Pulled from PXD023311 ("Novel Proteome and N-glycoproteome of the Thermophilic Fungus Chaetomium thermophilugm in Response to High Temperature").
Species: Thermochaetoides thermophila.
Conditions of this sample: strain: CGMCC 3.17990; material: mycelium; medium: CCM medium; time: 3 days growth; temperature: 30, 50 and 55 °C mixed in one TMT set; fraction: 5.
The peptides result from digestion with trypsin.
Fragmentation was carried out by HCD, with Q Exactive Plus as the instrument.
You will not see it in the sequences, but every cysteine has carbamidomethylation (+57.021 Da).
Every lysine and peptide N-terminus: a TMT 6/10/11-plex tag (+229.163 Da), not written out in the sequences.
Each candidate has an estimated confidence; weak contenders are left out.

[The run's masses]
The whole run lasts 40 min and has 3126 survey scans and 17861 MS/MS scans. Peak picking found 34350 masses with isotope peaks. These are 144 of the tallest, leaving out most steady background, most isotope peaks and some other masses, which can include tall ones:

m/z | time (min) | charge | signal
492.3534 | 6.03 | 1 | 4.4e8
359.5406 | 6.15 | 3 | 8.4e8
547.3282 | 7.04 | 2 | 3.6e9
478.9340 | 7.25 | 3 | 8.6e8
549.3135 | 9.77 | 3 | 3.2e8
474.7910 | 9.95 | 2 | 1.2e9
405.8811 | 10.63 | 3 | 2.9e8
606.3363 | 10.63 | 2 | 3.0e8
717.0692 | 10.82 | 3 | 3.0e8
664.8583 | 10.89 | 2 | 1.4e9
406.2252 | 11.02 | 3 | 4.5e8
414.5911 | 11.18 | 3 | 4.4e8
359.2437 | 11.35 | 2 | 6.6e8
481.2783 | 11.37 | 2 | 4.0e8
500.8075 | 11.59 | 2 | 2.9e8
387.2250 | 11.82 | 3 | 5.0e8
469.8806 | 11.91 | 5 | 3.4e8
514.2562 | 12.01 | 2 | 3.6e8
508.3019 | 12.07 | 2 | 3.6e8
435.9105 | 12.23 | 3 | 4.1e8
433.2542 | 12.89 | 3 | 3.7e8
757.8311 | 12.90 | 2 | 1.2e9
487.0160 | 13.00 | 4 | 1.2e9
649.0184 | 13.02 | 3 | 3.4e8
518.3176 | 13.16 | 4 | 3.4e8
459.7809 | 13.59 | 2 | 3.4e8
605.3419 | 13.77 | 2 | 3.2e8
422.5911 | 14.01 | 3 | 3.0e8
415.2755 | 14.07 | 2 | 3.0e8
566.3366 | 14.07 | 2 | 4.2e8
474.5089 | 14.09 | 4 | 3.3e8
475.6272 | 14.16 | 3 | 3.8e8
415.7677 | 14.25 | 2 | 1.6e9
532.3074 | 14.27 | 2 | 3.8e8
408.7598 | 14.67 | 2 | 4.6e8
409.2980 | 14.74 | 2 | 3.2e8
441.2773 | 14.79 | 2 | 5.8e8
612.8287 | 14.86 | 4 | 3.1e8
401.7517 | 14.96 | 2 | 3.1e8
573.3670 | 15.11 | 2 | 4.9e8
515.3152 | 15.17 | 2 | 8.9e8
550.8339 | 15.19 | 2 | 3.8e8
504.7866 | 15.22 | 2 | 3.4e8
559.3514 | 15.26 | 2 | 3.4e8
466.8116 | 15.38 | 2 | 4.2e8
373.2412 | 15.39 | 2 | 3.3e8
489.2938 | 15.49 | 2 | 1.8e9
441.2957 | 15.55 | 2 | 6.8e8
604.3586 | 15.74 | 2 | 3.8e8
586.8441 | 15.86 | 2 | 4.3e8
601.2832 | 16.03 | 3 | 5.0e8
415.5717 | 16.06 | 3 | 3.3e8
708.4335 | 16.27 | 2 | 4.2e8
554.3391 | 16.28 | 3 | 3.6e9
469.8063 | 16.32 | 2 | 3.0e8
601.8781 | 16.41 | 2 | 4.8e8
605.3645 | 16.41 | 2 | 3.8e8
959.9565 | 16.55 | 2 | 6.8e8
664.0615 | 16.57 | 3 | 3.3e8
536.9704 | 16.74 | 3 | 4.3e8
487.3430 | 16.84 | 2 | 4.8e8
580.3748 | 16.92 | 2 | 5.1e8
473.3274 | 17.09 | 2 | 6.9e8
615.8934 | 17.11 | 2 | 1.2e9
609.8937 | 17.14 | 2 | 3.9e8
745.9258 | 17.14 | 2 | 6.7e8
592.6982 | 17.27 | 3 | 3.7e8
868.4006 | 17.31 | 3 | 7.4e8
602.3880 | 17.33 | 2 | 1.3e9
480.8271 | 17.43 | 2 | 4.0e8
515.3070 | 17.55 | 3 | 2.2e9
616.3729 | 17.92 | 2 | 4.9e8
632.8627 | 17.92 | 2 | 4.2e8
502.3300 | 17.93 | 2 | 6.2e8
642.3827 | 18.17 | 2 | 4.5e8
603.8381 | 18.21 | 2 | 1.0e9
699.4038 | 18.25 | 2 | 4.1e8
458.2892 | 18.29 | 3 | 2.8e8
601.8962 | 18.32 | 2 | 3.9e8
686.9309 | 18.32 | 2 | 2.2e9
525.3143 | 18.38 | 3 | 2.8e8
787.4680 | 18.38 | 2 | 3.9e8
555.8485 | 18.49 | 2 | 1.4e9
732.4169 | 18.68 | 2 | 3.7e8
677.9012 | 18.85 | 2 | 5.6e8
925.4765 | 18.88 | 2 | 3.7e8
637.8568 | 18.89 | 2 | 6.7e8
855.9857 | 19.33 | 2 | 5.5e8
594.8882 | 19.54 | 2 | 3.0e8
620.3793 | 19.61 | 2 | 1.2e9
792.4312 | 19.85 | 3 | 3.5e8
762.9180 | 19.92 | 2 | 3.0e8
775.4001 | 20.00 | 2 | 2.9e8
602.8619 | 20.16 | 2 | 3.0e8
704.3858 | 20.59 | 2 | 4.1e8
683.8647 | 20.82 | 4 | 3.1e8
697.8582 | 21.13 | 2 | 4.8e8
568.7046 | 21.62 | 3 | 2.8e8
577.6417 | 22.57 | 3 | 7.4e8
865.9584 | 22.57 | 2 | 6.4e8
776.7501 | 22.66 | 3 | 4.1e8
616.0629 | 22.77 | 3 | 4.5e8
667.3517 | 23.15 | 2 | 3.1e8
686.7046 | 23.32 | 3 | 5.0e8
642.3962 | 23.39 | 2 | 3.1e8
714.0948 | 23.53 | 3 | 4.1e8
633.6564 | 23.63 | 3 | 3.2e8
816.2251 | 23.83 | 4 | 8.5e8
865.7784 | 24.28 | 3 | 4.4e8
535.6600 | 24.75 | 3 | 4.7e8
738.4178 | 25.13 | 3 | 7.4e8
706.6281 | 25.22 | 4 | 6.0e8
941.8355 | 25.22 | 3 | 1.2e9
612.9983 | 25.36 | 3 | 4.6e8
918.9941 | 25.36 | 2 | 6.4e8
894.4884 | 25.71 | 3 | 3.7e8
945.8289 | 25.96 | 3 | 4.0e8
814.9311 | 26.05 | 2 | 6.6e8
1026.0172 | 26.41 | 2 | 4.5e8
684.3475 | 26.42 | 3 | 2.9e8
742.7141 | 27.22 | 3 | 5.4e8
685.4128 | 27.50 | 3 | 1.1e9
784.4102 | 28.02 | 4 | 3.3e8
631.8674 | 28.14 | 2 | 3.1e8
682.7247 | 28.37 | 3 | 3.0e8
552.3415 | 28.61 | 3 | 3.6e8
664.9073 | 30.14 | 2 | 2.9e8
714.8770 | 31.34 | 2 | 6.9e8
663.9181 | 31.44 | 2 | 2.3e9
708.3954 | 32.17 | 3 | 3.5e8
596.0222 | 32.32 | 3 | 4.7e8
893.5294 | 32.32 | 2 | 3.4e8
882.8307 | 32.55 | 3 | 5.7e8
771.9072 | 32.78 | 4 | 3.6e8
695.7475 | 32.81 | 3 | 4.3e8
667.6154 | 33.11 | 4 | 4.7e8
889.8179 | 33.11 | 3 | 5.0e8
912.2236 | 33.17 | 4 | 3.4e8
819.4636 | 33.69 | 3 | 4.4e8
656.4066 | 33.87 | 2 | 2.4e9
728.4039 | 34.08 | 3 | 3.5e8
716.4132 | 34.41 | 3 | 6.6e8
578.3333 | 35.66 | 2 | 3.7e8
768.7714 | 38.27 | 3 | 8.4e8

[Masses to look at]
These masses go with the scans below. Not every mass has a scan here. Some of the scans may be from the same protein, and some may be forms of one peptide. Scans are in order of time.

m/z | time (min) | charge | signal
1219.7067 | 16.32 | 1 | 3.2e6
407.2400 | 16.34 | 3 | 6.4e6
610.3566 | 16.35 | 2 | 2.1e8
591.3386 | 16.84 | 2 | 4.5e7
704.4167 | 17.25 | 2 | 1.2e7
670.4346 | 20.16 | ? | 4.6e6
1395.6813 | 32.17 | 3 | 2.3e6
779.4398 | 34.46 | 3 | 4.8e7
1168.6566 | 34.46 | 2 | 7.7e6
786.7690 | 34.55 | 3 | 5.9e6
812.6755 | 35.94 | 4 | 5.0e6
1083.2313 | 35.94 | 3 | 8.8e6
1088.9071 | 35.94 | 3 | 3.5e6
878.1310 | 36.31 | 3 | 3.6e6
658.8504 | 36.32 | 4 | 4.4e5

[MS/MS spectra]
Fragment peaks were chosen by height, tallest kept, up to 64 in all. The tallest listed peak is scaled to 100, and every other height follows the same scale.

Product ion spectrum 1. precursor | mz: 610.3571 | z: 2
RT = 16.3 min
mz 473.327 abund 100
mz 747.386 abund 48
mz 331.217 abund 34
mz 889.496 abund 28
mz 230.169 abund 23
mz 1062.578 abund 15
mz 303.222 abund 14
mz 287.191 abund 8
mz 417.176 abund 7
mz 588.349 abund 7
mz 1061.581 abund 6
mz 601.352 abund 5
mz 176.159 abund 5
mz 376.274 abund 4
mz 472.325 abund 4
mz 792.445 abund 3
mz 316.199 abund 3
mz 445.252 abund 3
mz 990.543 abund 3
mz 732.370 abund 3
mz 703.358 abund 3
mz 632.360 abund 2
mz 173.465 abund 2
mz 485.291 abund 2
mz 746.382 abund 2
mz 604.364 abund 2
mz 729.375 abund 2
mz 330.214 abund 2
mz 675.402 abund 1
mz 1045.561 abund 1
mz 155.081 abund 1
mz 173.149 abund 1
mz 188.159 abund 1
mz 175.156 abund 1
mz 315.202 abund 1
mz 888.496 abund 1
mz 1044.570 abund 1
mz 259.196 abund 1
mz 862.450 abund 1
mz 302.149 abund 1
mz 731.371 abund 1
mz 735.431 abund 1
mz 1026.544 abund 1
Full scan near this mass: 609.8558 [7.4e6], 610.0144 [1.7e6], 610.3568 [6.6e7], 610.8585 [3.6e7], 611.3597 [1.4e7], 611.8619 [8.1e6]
Suggested sequence: TPGFDPK, probability 0.99
Peak labels: 376.27 is y1+, 473.33 is y2+, 588.35 is y3+, 792.45 is y5+, 889.50 is y6+, 445.25 is y6++, 331.22 is b1+, 485.29 is b3+, 632.36 is b4+, 747.39 is b5+, 729.38 is b5-H2O+, 303.22 is a1+, 604.36 is a4+, 601.35 is prec-H2O++, 155.08 is int(PG), 302.15 is int(PGF), 417.18 is int(PGFD), 230.17 is tag ion

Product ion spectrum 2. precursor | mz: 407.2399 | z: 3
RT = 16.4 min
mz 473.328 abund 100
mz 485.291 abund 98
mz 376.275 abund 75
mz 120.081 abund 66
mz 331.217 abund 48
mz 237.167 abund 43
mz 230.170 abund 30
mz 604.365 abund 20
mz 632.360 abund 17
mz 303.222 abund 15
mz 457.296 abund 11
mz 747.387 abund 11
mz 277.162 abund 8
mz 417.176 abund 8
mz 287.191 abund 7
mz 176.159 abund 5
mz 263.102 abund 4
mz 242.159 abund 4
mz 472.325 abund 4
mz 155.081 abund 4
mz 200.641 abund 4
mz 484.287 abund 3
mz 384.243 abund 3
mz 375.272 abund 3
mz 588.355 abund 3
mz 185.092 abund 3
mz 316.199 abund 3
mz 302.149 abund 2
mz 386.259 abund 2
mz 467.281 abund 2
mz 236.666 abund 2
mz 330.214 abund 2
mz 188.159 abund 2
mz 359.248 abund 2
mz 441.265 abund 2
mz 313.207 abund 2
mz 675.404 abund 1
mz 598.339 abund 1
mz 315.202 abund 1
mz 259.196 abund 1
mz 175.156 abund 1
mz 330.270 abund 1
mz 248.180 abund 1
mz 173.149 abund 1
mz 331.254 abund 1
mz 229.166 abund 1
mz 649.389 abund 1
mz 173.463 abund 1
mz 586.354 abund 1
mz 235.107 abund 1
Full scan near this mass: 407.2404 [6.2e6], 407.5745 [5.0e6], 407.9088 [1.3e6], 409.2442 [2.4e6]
The same neutral mass as scan 1, in a different charge state and at about the same time. The peaks in common include that scan's b1+, b3+, b4+, b5+, y1+, y2+ and y3+.
Suggested sequence: TPGFDPK, probability 0.98
Peak labels: 376.28 is y1+, 473.33 is y2+, 237.17 is y2++, 588.36 is y3+, 331.22 is b1+, 485.29 is b3+, 632.36 is b4+, 747.39 is b5+, 359.25 is y1-NH3+, 467.28 is b3-H2O+, 303.22 is a1+, 457.30 is a3+, 604.37 is a4+, 155.08 is int(PG), 235.11 is int(FD-CO), 263.10 is int(FD), 302.15 is int(PGF), 417.18 is int(PGFD), 120.08 is imm(F), 230.17 is tag ion

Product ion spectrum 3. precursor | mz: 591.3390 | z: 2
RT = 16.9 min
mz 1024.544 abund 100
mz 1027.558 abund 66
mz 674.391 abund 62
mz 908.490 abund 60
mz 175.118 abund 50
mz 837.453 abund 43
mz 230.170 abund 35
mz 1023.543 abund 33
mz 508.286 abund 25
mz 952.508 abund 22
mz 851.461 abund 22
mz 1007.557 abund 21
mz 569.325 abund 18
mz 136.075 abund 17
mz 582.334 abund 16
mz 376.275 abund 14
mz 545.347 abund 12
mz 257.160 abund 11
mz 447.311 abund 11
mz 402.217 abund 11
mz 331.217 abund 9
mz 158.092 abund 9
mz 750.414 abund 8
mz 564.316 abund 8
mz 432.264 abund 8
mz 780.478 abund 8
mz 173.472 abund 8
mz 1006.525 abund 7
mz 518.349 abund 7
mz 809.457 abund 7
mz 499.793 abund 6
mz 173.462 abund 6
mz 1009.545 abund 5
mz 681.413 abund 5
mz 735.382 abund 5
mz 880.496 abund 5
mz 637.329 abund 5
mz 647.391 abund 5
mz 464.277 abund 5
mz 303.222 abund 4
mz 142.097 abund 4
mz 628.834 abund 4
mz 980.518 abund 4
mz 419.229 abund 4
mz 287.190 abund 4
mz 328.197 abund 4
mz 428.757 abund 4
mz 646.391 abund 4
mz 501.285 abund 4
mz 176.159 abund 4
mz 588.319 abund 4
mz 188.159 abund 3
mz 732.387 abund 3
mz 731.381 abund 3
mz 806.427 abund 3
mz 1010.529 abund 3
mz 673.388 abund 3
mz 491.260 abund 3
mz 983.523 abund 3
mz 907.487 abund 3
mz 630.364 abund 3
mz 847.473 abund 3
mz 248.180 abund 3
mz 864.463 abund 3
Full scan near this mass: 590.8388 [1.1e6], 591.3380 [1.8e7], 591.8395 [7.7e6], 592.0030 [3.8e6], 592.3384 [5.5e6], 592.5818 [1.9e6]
Suggested sequence: TTLEYAVR, probability 0.99
Peak labels: 175.12 is y1+, 508.29 is y4+, 637.33 is y5+, 750.41 is y6+, 851.46 is y7+, 331.22 is b1+, 432.26 is b2+, 545.35 is b3+, 674.39 is b4+, 837.45 is b5+, 908.49 is b6+, 1007.56 is b7+, 158.09 is y1-NH3+, 257.16 is y2-NH3+, 328.20 is y3-NH3+, 491.26 is y4-NH3+, 303.22 is a1+, 646.39 is a4+, 809.46 is a5+, 880.50 is a6+, 582.33 is prec-H2O++, 136.08 is imm(Y), 230.17 is tag ion
Another precursor seems to contribute: GDVSFAK, charge 2, m/z 591.35; its peaks: 376.28 is y1+, 402.22 is b2+, 447.31 is y2+, 501.29 is b3+, 588.32 is b4+, 681.41 is y4+, 735.38 is b5+, 780.48 is y5+, 806.43 is b6+

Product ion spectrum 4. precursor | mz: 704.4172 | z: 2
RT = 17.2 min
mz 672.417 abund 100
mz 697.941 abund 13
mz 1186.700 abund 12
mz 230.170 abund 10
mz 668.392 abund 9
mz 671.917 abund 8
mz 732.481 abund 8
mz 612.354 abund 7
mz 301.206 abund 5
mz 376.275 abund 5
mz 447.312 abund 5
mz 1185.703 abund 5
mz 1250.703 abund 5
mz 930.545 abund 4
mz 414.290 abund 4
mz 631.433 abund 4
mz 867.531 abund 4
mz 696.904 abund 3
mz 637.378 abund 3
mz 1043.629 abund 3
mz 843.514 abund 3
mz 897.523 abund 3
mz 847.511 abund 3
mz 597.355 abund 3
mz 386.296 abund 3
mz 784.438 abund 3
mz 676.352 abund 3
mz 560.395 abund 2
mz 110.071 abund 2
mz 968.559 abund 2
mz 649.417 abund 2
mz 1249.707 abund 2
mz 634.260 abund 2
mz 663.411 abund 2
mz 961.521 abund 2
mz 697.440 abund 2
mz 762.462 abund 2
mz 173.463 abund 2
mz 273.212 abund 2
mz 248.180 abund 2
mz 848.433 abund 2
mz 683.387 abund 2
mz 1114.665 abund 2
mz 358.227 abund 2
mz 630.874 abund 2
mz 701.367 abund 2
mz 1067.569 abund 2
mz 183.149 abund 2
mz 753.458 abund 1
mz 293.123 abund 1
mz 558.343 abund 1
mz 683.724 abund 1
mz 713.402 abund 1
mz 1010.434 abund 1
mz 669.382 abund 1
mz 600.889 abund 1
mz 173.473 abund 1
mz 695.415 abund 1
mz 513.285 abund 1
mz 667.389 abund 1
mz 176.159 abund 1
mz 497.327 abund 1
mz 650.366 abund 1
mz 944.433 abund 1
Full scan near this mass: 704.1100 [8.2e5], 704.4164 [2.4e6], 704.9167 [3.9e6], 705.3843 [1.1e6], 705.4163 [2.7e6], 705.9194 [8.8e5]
Suggested sequence: ALM(+15.99)DTAIAK, probability 0.99
Peak labels: 376.28 is y1+, 447.31 is y2+, 560.40 is y3+, 631.43 is y4+, 732.48 is y5+, 847.51 is y6+, 301.21 is b1+, 414.29 is b2+, 676.35 is b4+, 848.43 is b6+, 961.52 is b7+, 358.23 is y5-NH3++, 930.55 is y7-CH4SO+, 1043.63 is y8-CH4SO+, 497.33 is b3-CH4SO+, 612.35 is b4-CH4SO+, 713.40 is b5-CH4SO+, 784.44 is b6-CH4SO+, 897.52 is b7-CH4SO+, 968.56 is b8-CH4SO+, 273.21 is a1+, 386.30 is a2+, 672.42 is prec-CH4SO++, 695.42 is prec-H2O++, 230.17 is tag ion

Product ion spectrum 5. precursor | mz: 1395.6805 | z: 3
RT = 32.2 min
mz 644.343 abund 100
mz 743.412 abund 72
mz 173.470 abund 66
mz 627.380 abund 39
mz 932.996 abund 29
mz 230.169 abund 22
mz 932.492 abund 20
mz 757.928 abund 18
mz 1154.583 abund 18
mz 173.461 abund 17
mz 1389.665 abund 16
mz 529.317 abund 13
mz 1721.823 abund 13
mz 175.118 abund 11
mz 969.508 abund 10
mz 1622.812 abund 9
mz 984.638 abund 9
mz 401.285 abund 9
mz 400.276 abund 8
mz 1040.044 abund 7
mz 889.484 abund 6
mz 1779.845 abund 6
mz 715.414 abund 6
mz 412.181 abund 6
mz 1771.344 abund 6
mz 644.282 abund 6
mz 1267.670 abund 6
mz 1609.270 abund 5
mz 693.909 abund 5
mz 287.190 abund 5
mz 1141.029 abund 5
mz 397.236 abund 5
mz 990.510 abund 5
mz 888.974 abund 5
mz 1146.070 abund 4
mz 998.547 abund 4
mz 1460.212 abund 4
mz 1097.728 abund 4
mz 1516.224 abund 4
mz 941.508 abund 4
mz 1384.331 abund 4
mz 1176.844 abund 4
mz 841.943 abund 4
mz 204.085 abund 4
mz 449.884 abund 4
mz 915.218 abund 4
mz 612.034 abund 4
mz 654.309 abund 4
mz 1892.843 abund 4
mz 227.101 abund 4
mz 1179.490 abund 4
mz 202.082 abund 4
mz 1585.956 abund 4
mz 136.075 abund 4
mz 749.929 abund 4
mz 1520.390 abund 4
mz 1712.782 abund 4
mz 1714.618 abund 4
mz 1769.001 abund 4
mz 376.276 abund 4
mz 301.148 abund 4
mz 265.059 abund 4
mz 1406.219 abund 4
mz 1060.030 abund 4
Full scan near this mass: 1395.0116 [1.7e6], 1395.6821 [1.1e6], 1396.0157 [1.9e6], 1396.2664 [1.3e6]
Suggested sequence: no confident match

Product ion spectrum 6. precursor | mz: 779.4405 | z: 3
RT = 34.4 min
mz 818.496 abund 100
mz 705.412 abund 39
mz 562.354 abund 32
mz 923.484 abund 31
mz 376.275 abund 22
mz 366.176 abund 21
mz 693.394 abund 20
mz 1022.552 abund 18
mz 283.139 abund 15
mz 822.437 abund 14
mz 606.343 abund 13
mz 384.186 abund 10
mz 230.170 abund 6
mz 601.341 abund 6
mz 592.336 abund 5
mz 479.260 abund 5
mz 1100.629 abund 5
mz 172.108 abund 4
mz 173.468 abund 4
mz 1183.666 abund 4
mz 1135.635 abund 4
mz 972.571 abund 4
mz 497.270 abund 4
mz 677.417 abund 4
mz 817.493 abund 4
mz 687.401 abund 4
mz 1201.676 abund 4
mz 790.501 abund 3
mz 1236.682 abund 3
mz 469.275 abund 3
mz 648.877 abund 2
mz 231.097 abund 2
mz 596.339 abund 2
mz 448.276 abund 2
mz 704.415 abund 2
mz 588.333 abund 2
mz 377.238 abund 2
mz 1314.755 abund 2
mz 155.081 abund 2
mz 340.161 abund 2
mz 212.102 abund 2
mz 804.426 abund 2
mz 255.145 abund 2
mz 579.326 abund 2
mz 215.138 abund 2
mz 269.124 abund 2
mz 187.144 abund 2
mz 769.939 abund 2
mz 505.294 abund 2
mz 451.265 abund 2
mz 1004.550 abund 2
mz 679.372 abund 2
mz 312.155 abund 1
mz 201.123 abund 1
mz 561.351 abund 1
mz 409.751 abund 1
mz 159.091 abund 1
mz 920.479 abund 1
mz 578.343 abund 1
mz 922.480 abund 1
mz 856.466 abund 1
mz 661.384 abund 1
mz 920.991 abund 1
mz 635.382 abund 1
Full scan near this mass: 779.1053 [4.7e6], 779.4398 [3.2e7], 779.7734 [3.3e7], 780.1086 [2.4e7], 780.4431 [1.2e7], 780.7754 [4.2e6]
Suggested sequence: FAGTVLPGQTLVTEMWK, probability 0.99
Peak labels: 376.28 is y1+, 562.35 is y2+, 693.39 is y3+, 822.44 is y4+, 923.48 is y5+, 1022.55 is y6+, 1135.64 is y7+, 1236.68 is y8+, 377.24 is b1+, 448.28 is b2+, 505.29 is b3+, 606.34 is b4+, 705.41 is b5+, 818.50 is b6+, 972.57 is b8+, 1100.63 is b9+, 1201.68 is b10+, 1314.76 is b11+, 804.43 is y4-H2O+, 1004.55 is y6-H2O+, 588.33 is b4-H2O+, 687.40 is b5-H2O+, 1183.67 is b10-H2O+, 677.42 is a5+, 790.50 is a6+, 155.08 is int(PG), 187.14 is int(TL-CO), 201.12 is int(TV), 215.14 is int(TL), 231.10 is int(TE), 283.14 is int(PGQ), 384.19 is int(PGQT), 497.27 is int(PGQTL), 596.34 is int(PGQTLV), 159.09 is imm(W), 230.17 is tag ion

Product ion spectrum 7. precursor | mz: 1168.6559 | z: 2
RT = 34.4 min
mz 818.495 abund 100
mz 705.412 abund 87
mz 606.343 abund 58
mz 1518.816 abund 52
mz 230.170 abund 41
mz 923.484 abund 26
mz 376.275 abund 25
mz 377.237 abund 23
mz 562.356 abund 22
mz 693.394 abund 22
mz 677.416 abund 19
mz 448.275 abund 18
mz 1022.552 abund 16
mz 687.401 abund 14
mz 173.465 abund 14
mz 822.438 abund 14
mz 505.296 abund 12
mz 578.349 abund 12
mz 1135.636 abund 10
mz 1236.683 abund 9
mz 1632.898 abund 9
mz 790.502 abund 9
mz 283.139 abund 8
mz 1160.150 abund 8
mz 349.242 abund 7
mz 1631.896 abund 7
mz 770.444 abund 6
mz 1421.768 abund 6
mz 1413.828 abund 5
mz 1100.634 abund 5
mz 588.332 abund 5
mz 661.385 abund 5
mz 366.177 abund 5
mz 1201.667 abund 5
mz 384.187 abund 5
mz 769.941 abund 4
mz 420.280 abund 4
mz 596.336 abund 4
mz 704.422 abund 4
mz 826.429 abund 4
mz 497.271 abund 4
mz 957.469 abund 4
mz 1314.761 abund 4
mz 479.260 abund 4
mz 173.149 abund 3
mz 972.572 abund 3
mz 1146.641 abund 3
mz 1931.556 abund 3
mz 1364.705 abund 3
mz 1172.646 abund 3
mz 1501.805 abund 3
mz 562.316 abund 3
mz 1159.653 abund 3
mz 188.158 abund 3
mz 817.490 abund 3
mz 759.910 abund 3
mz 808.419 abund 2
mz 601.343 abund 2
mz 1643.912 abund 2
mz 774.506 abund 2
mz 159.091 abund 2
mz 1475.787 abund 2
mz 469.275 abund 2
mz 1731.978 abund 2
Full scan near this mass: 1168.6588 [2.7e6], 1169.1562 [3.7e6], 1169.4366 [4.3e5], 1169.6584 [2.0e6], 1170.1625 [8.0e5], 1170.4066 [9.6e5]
Same neutral mass as scan 6, in a different charge state and at about the same time. The peaks in common include that scan's y1+, y2+, y3+, y4+, y5+, y6+, y7+ and y8+.
Suggested sequence: FAGTVLPGQTLVTEMWK, probability 0.99
Peak labels: 376.28 is y1+, 562.36 is y2+, 693.39 is y3+, 822.44 is y4+, 923.48 is y5+, 1022.55 is y6+, 1135.64 is y7+, 1236.68 is y8+, 1421.77 is y10+, 1518.82 is y11+, 759.91 is y11++, 1631.90 is y12+, 377.24 is b1+, 448.28 is b2+, 505.30 is b3+, 606.34 is b4+, 705.41 is b5+, 818.50 is b6+, 972.57 is b8+, 1100.63 is b9+, 1201.67 is b10+, 1314.76 is b11+, 1413.83 is b12+, 1643.91 is b14+, 588.33 is b4-H2O+, 687.40 is b5-H2O+, 349.24 is a1+, 420.28 is a2+, 578.35 is a4+, 677.42 is a5+, 790.50 is a6+, 1159.65 is prec-H2O++, 1160.15 is prec-NH3++, 283.14 is int(PGQ), 384.19 is int(PGQT), 497.27 is int(PGQTL), 596.34 is int(PGQTLV), 159.09 is imm(W), 230.17 is tag ion, 1632.90 is y12+ isotope

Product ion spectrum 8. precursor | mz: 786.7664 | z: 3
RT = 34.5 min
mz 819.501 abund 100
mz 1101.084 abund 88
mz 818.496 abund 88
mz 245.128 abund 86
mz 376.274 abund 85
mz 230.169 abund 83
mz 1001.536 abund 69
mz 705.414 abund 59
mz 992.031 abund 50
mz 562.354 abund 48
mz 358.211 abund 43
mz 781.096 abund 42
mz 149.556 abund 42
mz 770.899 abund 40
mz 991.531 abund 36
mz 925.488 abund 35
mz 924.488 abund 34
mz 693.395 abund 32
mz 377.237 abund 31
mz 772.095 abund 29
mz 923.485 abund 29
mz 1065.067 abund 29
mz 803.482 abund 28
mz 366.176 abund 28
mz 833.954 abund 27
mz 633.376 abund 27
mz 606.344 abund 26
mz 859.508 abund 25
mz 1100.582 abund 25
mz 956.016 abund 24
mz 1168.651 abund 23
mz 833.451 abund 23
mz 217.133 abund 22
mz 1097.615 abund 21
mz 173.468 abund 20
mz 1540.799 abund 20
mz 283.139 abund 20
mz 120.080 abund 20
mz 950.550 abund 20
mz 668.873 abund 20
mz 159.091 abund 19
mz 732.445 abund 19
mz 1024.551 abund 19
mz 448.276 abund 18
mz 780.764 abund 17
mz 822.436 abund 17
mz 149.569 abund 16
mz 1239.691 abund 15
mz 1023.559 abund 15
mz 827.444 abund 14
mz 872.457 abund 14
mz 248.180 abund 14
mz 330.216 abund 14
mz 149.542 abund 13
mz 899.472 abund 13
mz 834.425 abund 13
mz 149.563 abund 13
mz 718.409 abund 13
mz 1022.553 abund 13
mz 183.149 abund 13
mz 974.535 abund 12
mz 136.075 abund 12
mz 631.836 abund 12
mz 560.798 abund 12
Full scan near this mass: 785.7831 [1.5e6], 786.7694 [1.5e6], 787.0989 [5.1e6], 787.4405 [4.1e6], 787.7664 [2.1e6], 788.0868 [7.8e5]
Suggested sequence: no confident match

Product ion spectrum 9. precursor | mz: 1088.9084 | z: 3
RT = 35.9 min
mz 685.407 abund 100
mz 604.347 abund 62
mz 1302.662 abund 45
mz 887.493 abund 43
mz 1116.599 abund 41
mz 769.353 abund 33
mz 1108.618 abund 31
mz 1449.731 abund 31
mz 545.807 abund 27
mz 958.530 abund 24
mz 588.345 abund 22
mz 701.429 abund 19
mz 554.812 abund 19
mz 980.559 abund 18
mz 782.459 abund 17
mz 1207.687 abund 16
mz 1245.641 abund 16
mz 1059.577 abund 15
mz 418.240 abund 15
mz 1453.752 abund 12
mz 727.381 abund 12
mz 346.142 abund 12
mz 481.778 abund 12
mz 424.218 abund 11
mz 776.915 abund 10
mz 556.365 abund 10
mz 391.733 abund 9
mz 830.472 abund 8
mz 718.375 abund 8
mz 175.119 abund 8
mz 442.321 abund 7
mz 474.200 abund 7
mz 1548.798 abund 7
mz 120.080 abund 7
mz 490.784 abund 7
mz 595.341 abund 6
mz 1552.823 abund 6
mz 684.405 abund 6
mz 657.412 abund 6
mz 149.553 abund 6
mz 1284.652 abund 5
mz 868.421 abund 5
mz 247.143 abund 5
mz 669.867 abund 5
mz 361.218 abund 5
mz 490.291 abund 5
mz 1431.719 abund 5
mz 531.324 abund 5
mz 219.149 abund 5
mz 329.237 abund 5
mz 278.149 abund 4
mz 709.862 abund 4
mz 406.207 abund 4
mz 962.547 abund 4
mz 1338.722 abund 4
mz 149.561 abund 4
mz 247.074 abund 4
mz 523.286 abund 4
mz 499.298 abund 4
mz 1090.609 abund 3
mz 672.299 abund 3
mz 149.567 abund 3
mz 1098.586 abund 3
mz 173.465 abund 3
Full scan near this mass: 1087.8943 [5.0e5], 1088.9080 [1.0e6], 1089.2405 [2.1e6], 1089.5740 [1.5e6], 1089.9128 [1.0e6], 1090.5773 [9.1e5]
Suggested sequence: VINEPPTQVM(+15.99)DVFVFGEGTAGELGLGSVR as its M+1 isotope, probability 0.90
Peak labels: 175.12 is y1+, 361.22 is y3+, 418.24 is y4+, 531.32 is y5+, 588.35 is y6+, 701.43 is y7+, 830.47 is y8+, 887.49 is y9+, 958.53 is y10+, 1059.58 is y11+, 1116.60 is y12+, 1245.64 is y13+, 1302.66 is y14+, 1449.73 is y15+, 1548.80 is y16+, 329.24 is b1+, 442.32 is b2+, 556.37 is b3+, 685.41 is b4+, 782.46 is b5+, 980.56 is b7+, 1108.62 is b8+, 1207.69 is b9+, 684.41 is y7-NH3+, 1098.59 is y12-H2O+, 1284.65 is y14-H2O+, 1431.72 is y15-H2O+, 962.55 is b7-H2O+, 1090.61 is b8-H2O+, 657.41 is a4+, 219.15 is int(VF-CO), 247.14 is int(VF), 424.22 is int(PPTQ), 523.29 is int(PPTQV), 120.08 is imm(F)

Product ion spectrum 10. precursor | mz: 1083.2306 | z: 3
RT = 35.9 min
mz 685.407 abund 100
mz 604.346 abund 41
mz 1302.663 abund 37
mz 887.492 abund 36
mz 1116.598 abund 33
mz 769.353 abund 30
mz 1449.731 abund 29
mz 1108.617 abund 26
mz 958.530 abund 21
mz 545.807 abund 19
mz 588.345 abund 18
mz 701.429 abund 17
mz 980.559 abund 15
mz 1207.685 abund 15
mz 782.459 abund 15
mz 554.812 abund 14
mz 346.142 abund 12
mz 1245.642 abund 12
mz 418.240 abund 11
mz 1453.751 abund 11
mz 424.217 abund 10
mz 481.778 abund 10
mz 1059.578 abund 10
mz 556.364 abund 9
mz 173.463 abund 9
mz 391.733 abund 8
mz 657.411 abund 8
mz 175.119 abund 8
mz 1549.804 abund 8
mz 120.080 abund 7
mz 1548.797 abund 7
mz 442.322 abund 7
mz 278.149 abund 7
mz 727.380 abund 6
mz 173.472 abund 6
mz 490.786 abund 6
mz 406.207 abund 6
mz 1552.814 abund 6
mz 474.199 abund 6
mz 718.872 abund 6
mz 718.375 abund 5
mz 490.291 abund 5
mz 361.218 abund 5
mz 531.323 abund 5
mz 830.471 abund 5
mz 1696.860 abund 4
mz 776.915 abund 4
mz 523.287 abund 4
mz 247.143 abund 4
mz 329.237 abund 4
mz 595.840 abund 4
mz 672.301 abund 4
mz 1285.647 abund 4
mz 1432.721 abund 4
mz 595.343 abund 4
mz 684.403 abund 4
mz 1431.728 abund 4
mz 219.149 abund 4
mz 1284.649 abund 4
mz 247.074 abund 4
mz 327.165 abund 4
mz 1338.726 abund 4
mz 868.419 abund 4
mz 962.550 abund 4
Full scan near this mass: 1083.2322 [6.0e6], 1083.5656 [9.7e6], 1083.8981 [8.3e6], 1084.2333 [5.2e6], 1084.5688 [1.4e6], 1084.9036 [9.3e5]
Suggested sequence: VINEPPTQVMDVFVFGEGTAGELGLGSVR, probability 0.99
Peak labels: 175.12 is y1+, 361.22 is y3+, 418.24 is y4+, 531.32 is y5+, 588.35 is y6+, 701.43 is y7+, 830.47 is y8+, 887.49 is y9+, 958.53 is y10+, 1059.58 is y11+, 1116.60 is y12+, 1245.64 is y13+, 1302.66 is y14+, 1449.73 is y15+, 1548.80 is y16+, 329.24 is b1+, 442.32 is b2+, 556.36 is b3+, 685.41 is b4+, 782.46 is b5+, 980.56 is b7+, 1108.62 is b8+, 1207.69 is b9+, 1338.73 is b10+, 1453.75 is b11+, 1552.81 is b12+, 684.40 is y7-NH3+, 1284.65 is y14-H2O+, 1285.65 is y14-NH3+, 1431.73 is y15-H2O+, 962.55 is b7-H2O+, 657.41 is a4+, 219.15 is int(VF-CO), 247.07 is int(MD), 247.14 is int(VF), 327.17 is int(PTQ), 346.14 is int(VMD), 424.22 is int(PPTQ), 474.20 is int(QVMD), 523.29 is int(PPTQV), 672.30 is int(PTQVMD), 120.08 is imm(F), 1432.72 is y15-H2O+ isotope, 1549.80 is y16+ isotope

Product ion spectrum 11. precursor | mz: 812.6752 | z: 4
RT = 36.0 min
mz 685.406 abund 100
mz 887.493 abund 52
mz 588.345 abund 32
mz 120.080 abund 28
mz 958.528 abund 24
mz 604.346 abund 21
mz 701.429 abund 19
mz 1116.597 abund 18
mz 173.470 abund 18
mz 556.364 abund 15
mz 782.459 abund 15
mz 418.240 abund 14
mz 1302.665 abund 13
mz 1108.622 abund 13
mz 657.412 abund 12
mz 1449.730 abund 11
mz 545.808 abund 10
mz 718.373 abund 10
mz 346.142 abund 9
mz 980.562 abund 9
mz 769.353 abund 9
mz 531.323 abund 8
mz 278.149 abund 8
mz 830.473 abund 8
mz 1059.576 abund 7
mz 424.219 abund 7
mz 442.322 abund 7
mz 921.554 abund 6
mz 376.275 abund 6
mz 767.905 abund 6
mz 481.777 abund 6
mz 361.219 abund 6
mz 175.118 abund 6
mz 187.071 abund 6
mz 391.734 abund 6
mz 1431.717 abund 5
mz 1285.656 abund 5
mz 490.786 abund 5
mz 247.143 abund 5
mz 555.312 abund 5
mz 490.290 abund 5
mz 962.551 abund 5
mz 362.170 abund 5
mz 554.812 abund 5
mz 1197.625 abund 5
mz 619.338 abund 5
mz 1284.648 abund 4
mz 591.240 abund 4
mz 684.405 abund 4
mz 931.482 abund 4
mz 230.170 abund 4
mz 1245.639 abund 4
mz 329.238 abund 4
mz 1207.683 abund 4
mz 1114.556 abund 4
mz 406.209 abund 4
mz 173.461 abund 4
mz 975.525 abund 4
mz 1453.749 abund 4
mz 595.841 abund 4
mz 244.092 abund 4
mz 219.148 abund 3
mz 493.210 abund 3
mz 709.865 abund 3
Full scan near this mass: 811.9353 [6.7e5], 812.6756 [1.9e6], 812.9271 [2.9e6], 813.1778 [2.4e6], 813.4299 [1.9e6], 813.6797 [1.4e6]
Same neutral mass as scan 10, in a different charge state and at about the same time. Shared peaks include scan 10's y8+, y9+, y10+, y11+, y12+, y13+, y14+ and y15+.
Suggested sequence: VINEPPTQVMDVFVFGEGTAGELGLGSVR, probability 0.99
Peak labels: 175.12 is y1+, 361.22 is y3+, 418.24 is y4+, 531.32 is y5+, 588.35 is y6+, 701.43 is y7+, 830.47 is y8+, 887.49 is y9+, 958.53 is y10+, 1059.58 is y11+, 1116.60 is y12+, 1245.64 is y13+, 1302.67 is y14+, 1449.73 is y15+, 329.24 is b1+, 442.32 is b2+, 556.36 is b3+, 685.41 is b4+, 782.46 is b5+, 980.56 is b7+, 1108.62 is b8+, 1207.68 is b9+, 1453.75 is b11+, 684.41 is y7-NH3+, 1284.65 is y14-H2O+, 1431.72 is y15-H2O+, 962.55 is b7-H2O+, 657.41 is a4+, 187.07 is int(GE), 219.15 is int(VF-CO), 244.09 is int(NE), 247.14 is int(VF), 346.14 is int(VMD), 362.17 is int(DVF), 424.22 is int(PPTQ), 493.21 is int(MDVF), 120.08 is imm(F), 230.17 is tag ion, 1285.66 is y14-H2O+ isotope

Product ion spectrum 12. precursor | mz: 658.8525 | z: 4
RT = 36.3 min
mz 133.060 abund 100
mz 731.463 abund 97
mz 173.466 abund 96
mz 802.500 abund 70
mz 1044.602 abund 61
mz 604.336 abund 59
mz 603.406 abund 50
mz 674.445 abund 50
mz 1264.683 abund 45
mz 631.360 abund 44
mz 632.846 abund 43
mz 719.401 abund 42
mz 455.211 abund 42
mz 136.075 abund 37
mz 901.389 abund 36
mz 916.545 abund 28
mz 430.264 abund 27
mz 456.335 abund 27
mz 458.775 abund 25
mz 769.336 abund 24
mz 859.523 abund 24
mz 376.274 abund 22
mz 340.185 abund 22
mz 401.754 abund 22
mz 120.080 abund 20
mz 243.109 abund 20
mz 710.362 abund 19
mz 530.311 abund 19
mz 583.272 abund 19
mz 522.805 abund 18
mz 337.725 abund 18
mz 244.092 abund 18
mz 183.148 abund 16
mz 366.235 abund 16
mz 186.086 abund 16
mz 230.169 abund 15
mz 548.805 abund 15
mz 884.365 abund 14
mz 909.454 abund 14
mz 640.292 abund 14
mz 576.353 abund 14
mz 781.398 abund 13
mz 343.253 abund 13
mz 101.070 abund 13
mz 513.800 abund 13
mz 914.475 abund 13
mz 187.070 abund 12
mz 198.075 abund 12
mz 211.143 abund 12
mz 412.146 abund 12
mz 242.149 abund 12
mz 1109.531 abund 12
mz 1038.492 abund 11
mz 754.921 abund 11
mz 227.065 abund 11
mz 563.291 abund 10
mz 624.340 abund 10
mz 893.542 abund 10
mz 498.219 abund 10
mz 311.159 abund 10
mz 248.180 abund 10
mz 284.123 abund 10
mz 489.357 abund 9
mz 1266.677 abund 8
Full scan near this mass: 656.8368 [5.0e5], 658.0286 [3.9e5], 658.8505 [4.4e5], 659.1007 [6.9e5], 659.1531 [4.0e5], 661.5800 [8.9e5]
Suggested sequence: IIFAGAGGQYGILGALPLEDQGEN, probability 0.99
Peak labels: 133.06 is y1+, 901.39 is y8+, 343.25 is b1+, 456.34 is b2+, 603.41 is b3+, 674.45 is b4+, 731.46 is b5+, 802.50 is b6+, 859.52 is b7+, 916.55 is b8+, 1044.60 is b9+, 1264.68 is b11+, 244.09 is y2-H2O+, 884.37 is y8-NH3+, 183.15 is int(LP-CO), 186.09 is int(GQ), 187.07 is int(GE), 211.14 is int(LP), 242.15 is int(LGA), 243.11 is int(GGQ), 340.19 is int(PLE), 455.21 is int(PLED), 583.27 is int(PLEDQ), 640.29 is int(PLEDQG), 101.07 is imm(Q), 120.08 is imm(F), 136.08 is imm(Y), 230.17 is tag ion

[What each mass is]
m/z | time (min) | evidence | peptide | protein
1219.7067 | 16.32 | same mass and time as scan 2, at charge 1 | TPGFDPK | SGNH hydrolase-type esterase domain-containing protein (G0S548)
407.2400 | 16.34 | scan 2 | TPGFDPK | SGNH hydrolase-type esterase domain-containing protein (G0S548)
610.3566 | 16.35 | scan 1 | TPGFDPK | SGNH hydrolase-type esterase domain-containing protein (G0S548)
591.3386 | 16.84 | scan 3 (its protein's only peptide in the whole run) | TTLEYAVR | Xanthine phosphoribosyltransferase-like protein (G0S983) (rests on one peptide)
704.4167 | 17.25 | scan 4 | ALM(+15.99)DTAIAK | SGNH hydrolase-type esterase domain-containing protein (G0S548)
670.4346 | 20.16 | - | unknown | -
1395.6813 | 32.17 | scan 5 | unknown | -
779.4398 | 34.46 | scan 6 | FAGTVLPGQTLVTEMWK | Peroxisomal hydratase-dehydrogenase-epimerase (G0S3V4)
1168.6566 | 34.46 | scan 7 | FAGTVLPGQTLVTEMWK | Peroxisomal hydratase-dehydrogenase-epimerase (G0S3V4)
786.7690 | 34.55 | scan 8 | unknown | -
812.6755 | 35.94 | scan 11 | VINEPPTQVMDVFVFGEGTAGELGLGSVR | Putative regulator of chromosome condensation protein (G0S954)
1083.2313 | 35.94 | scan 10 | VINEPPTQVMDVFVFGEGTAGELGLGSVR | Putative regulator of chromosome condensation protein (G0S954)
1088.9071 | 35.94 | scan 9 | VINEPPTQVM(+15.99)DVFVFGEGTAGELGLGSVR as its M+1 isotope | Putative regulator of chromosome condensation protein (G0S954)
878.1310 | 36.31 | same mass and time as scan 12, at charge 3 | IIFAGAGGQYGILGALPLEDQGEN | Putative regulator of chromosome condensation protein (G0S954)
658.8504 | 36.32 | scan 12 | IIFAGAGGQYGILGALPLEDQGEN | Putative regulator of chromosome condensation protein (G0S954)

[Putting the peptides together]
- Scans 1, 2 and 4: 2 peptides of SGNH hydrolase-type esterase domain-containing protein (CTHT_0024070, G0S548, Chaetomium thermophilum). These scans cover residues 178-193 of its 272 residues.
- Scans 9, 10, 11 and 12: 2 peptides of Putative regulator of chromosome condensation protein (CTHT_0044600, G0S954, Chaetomium thermophilum). These scans cover residues 185-213 and 600-623 of its 623 residues.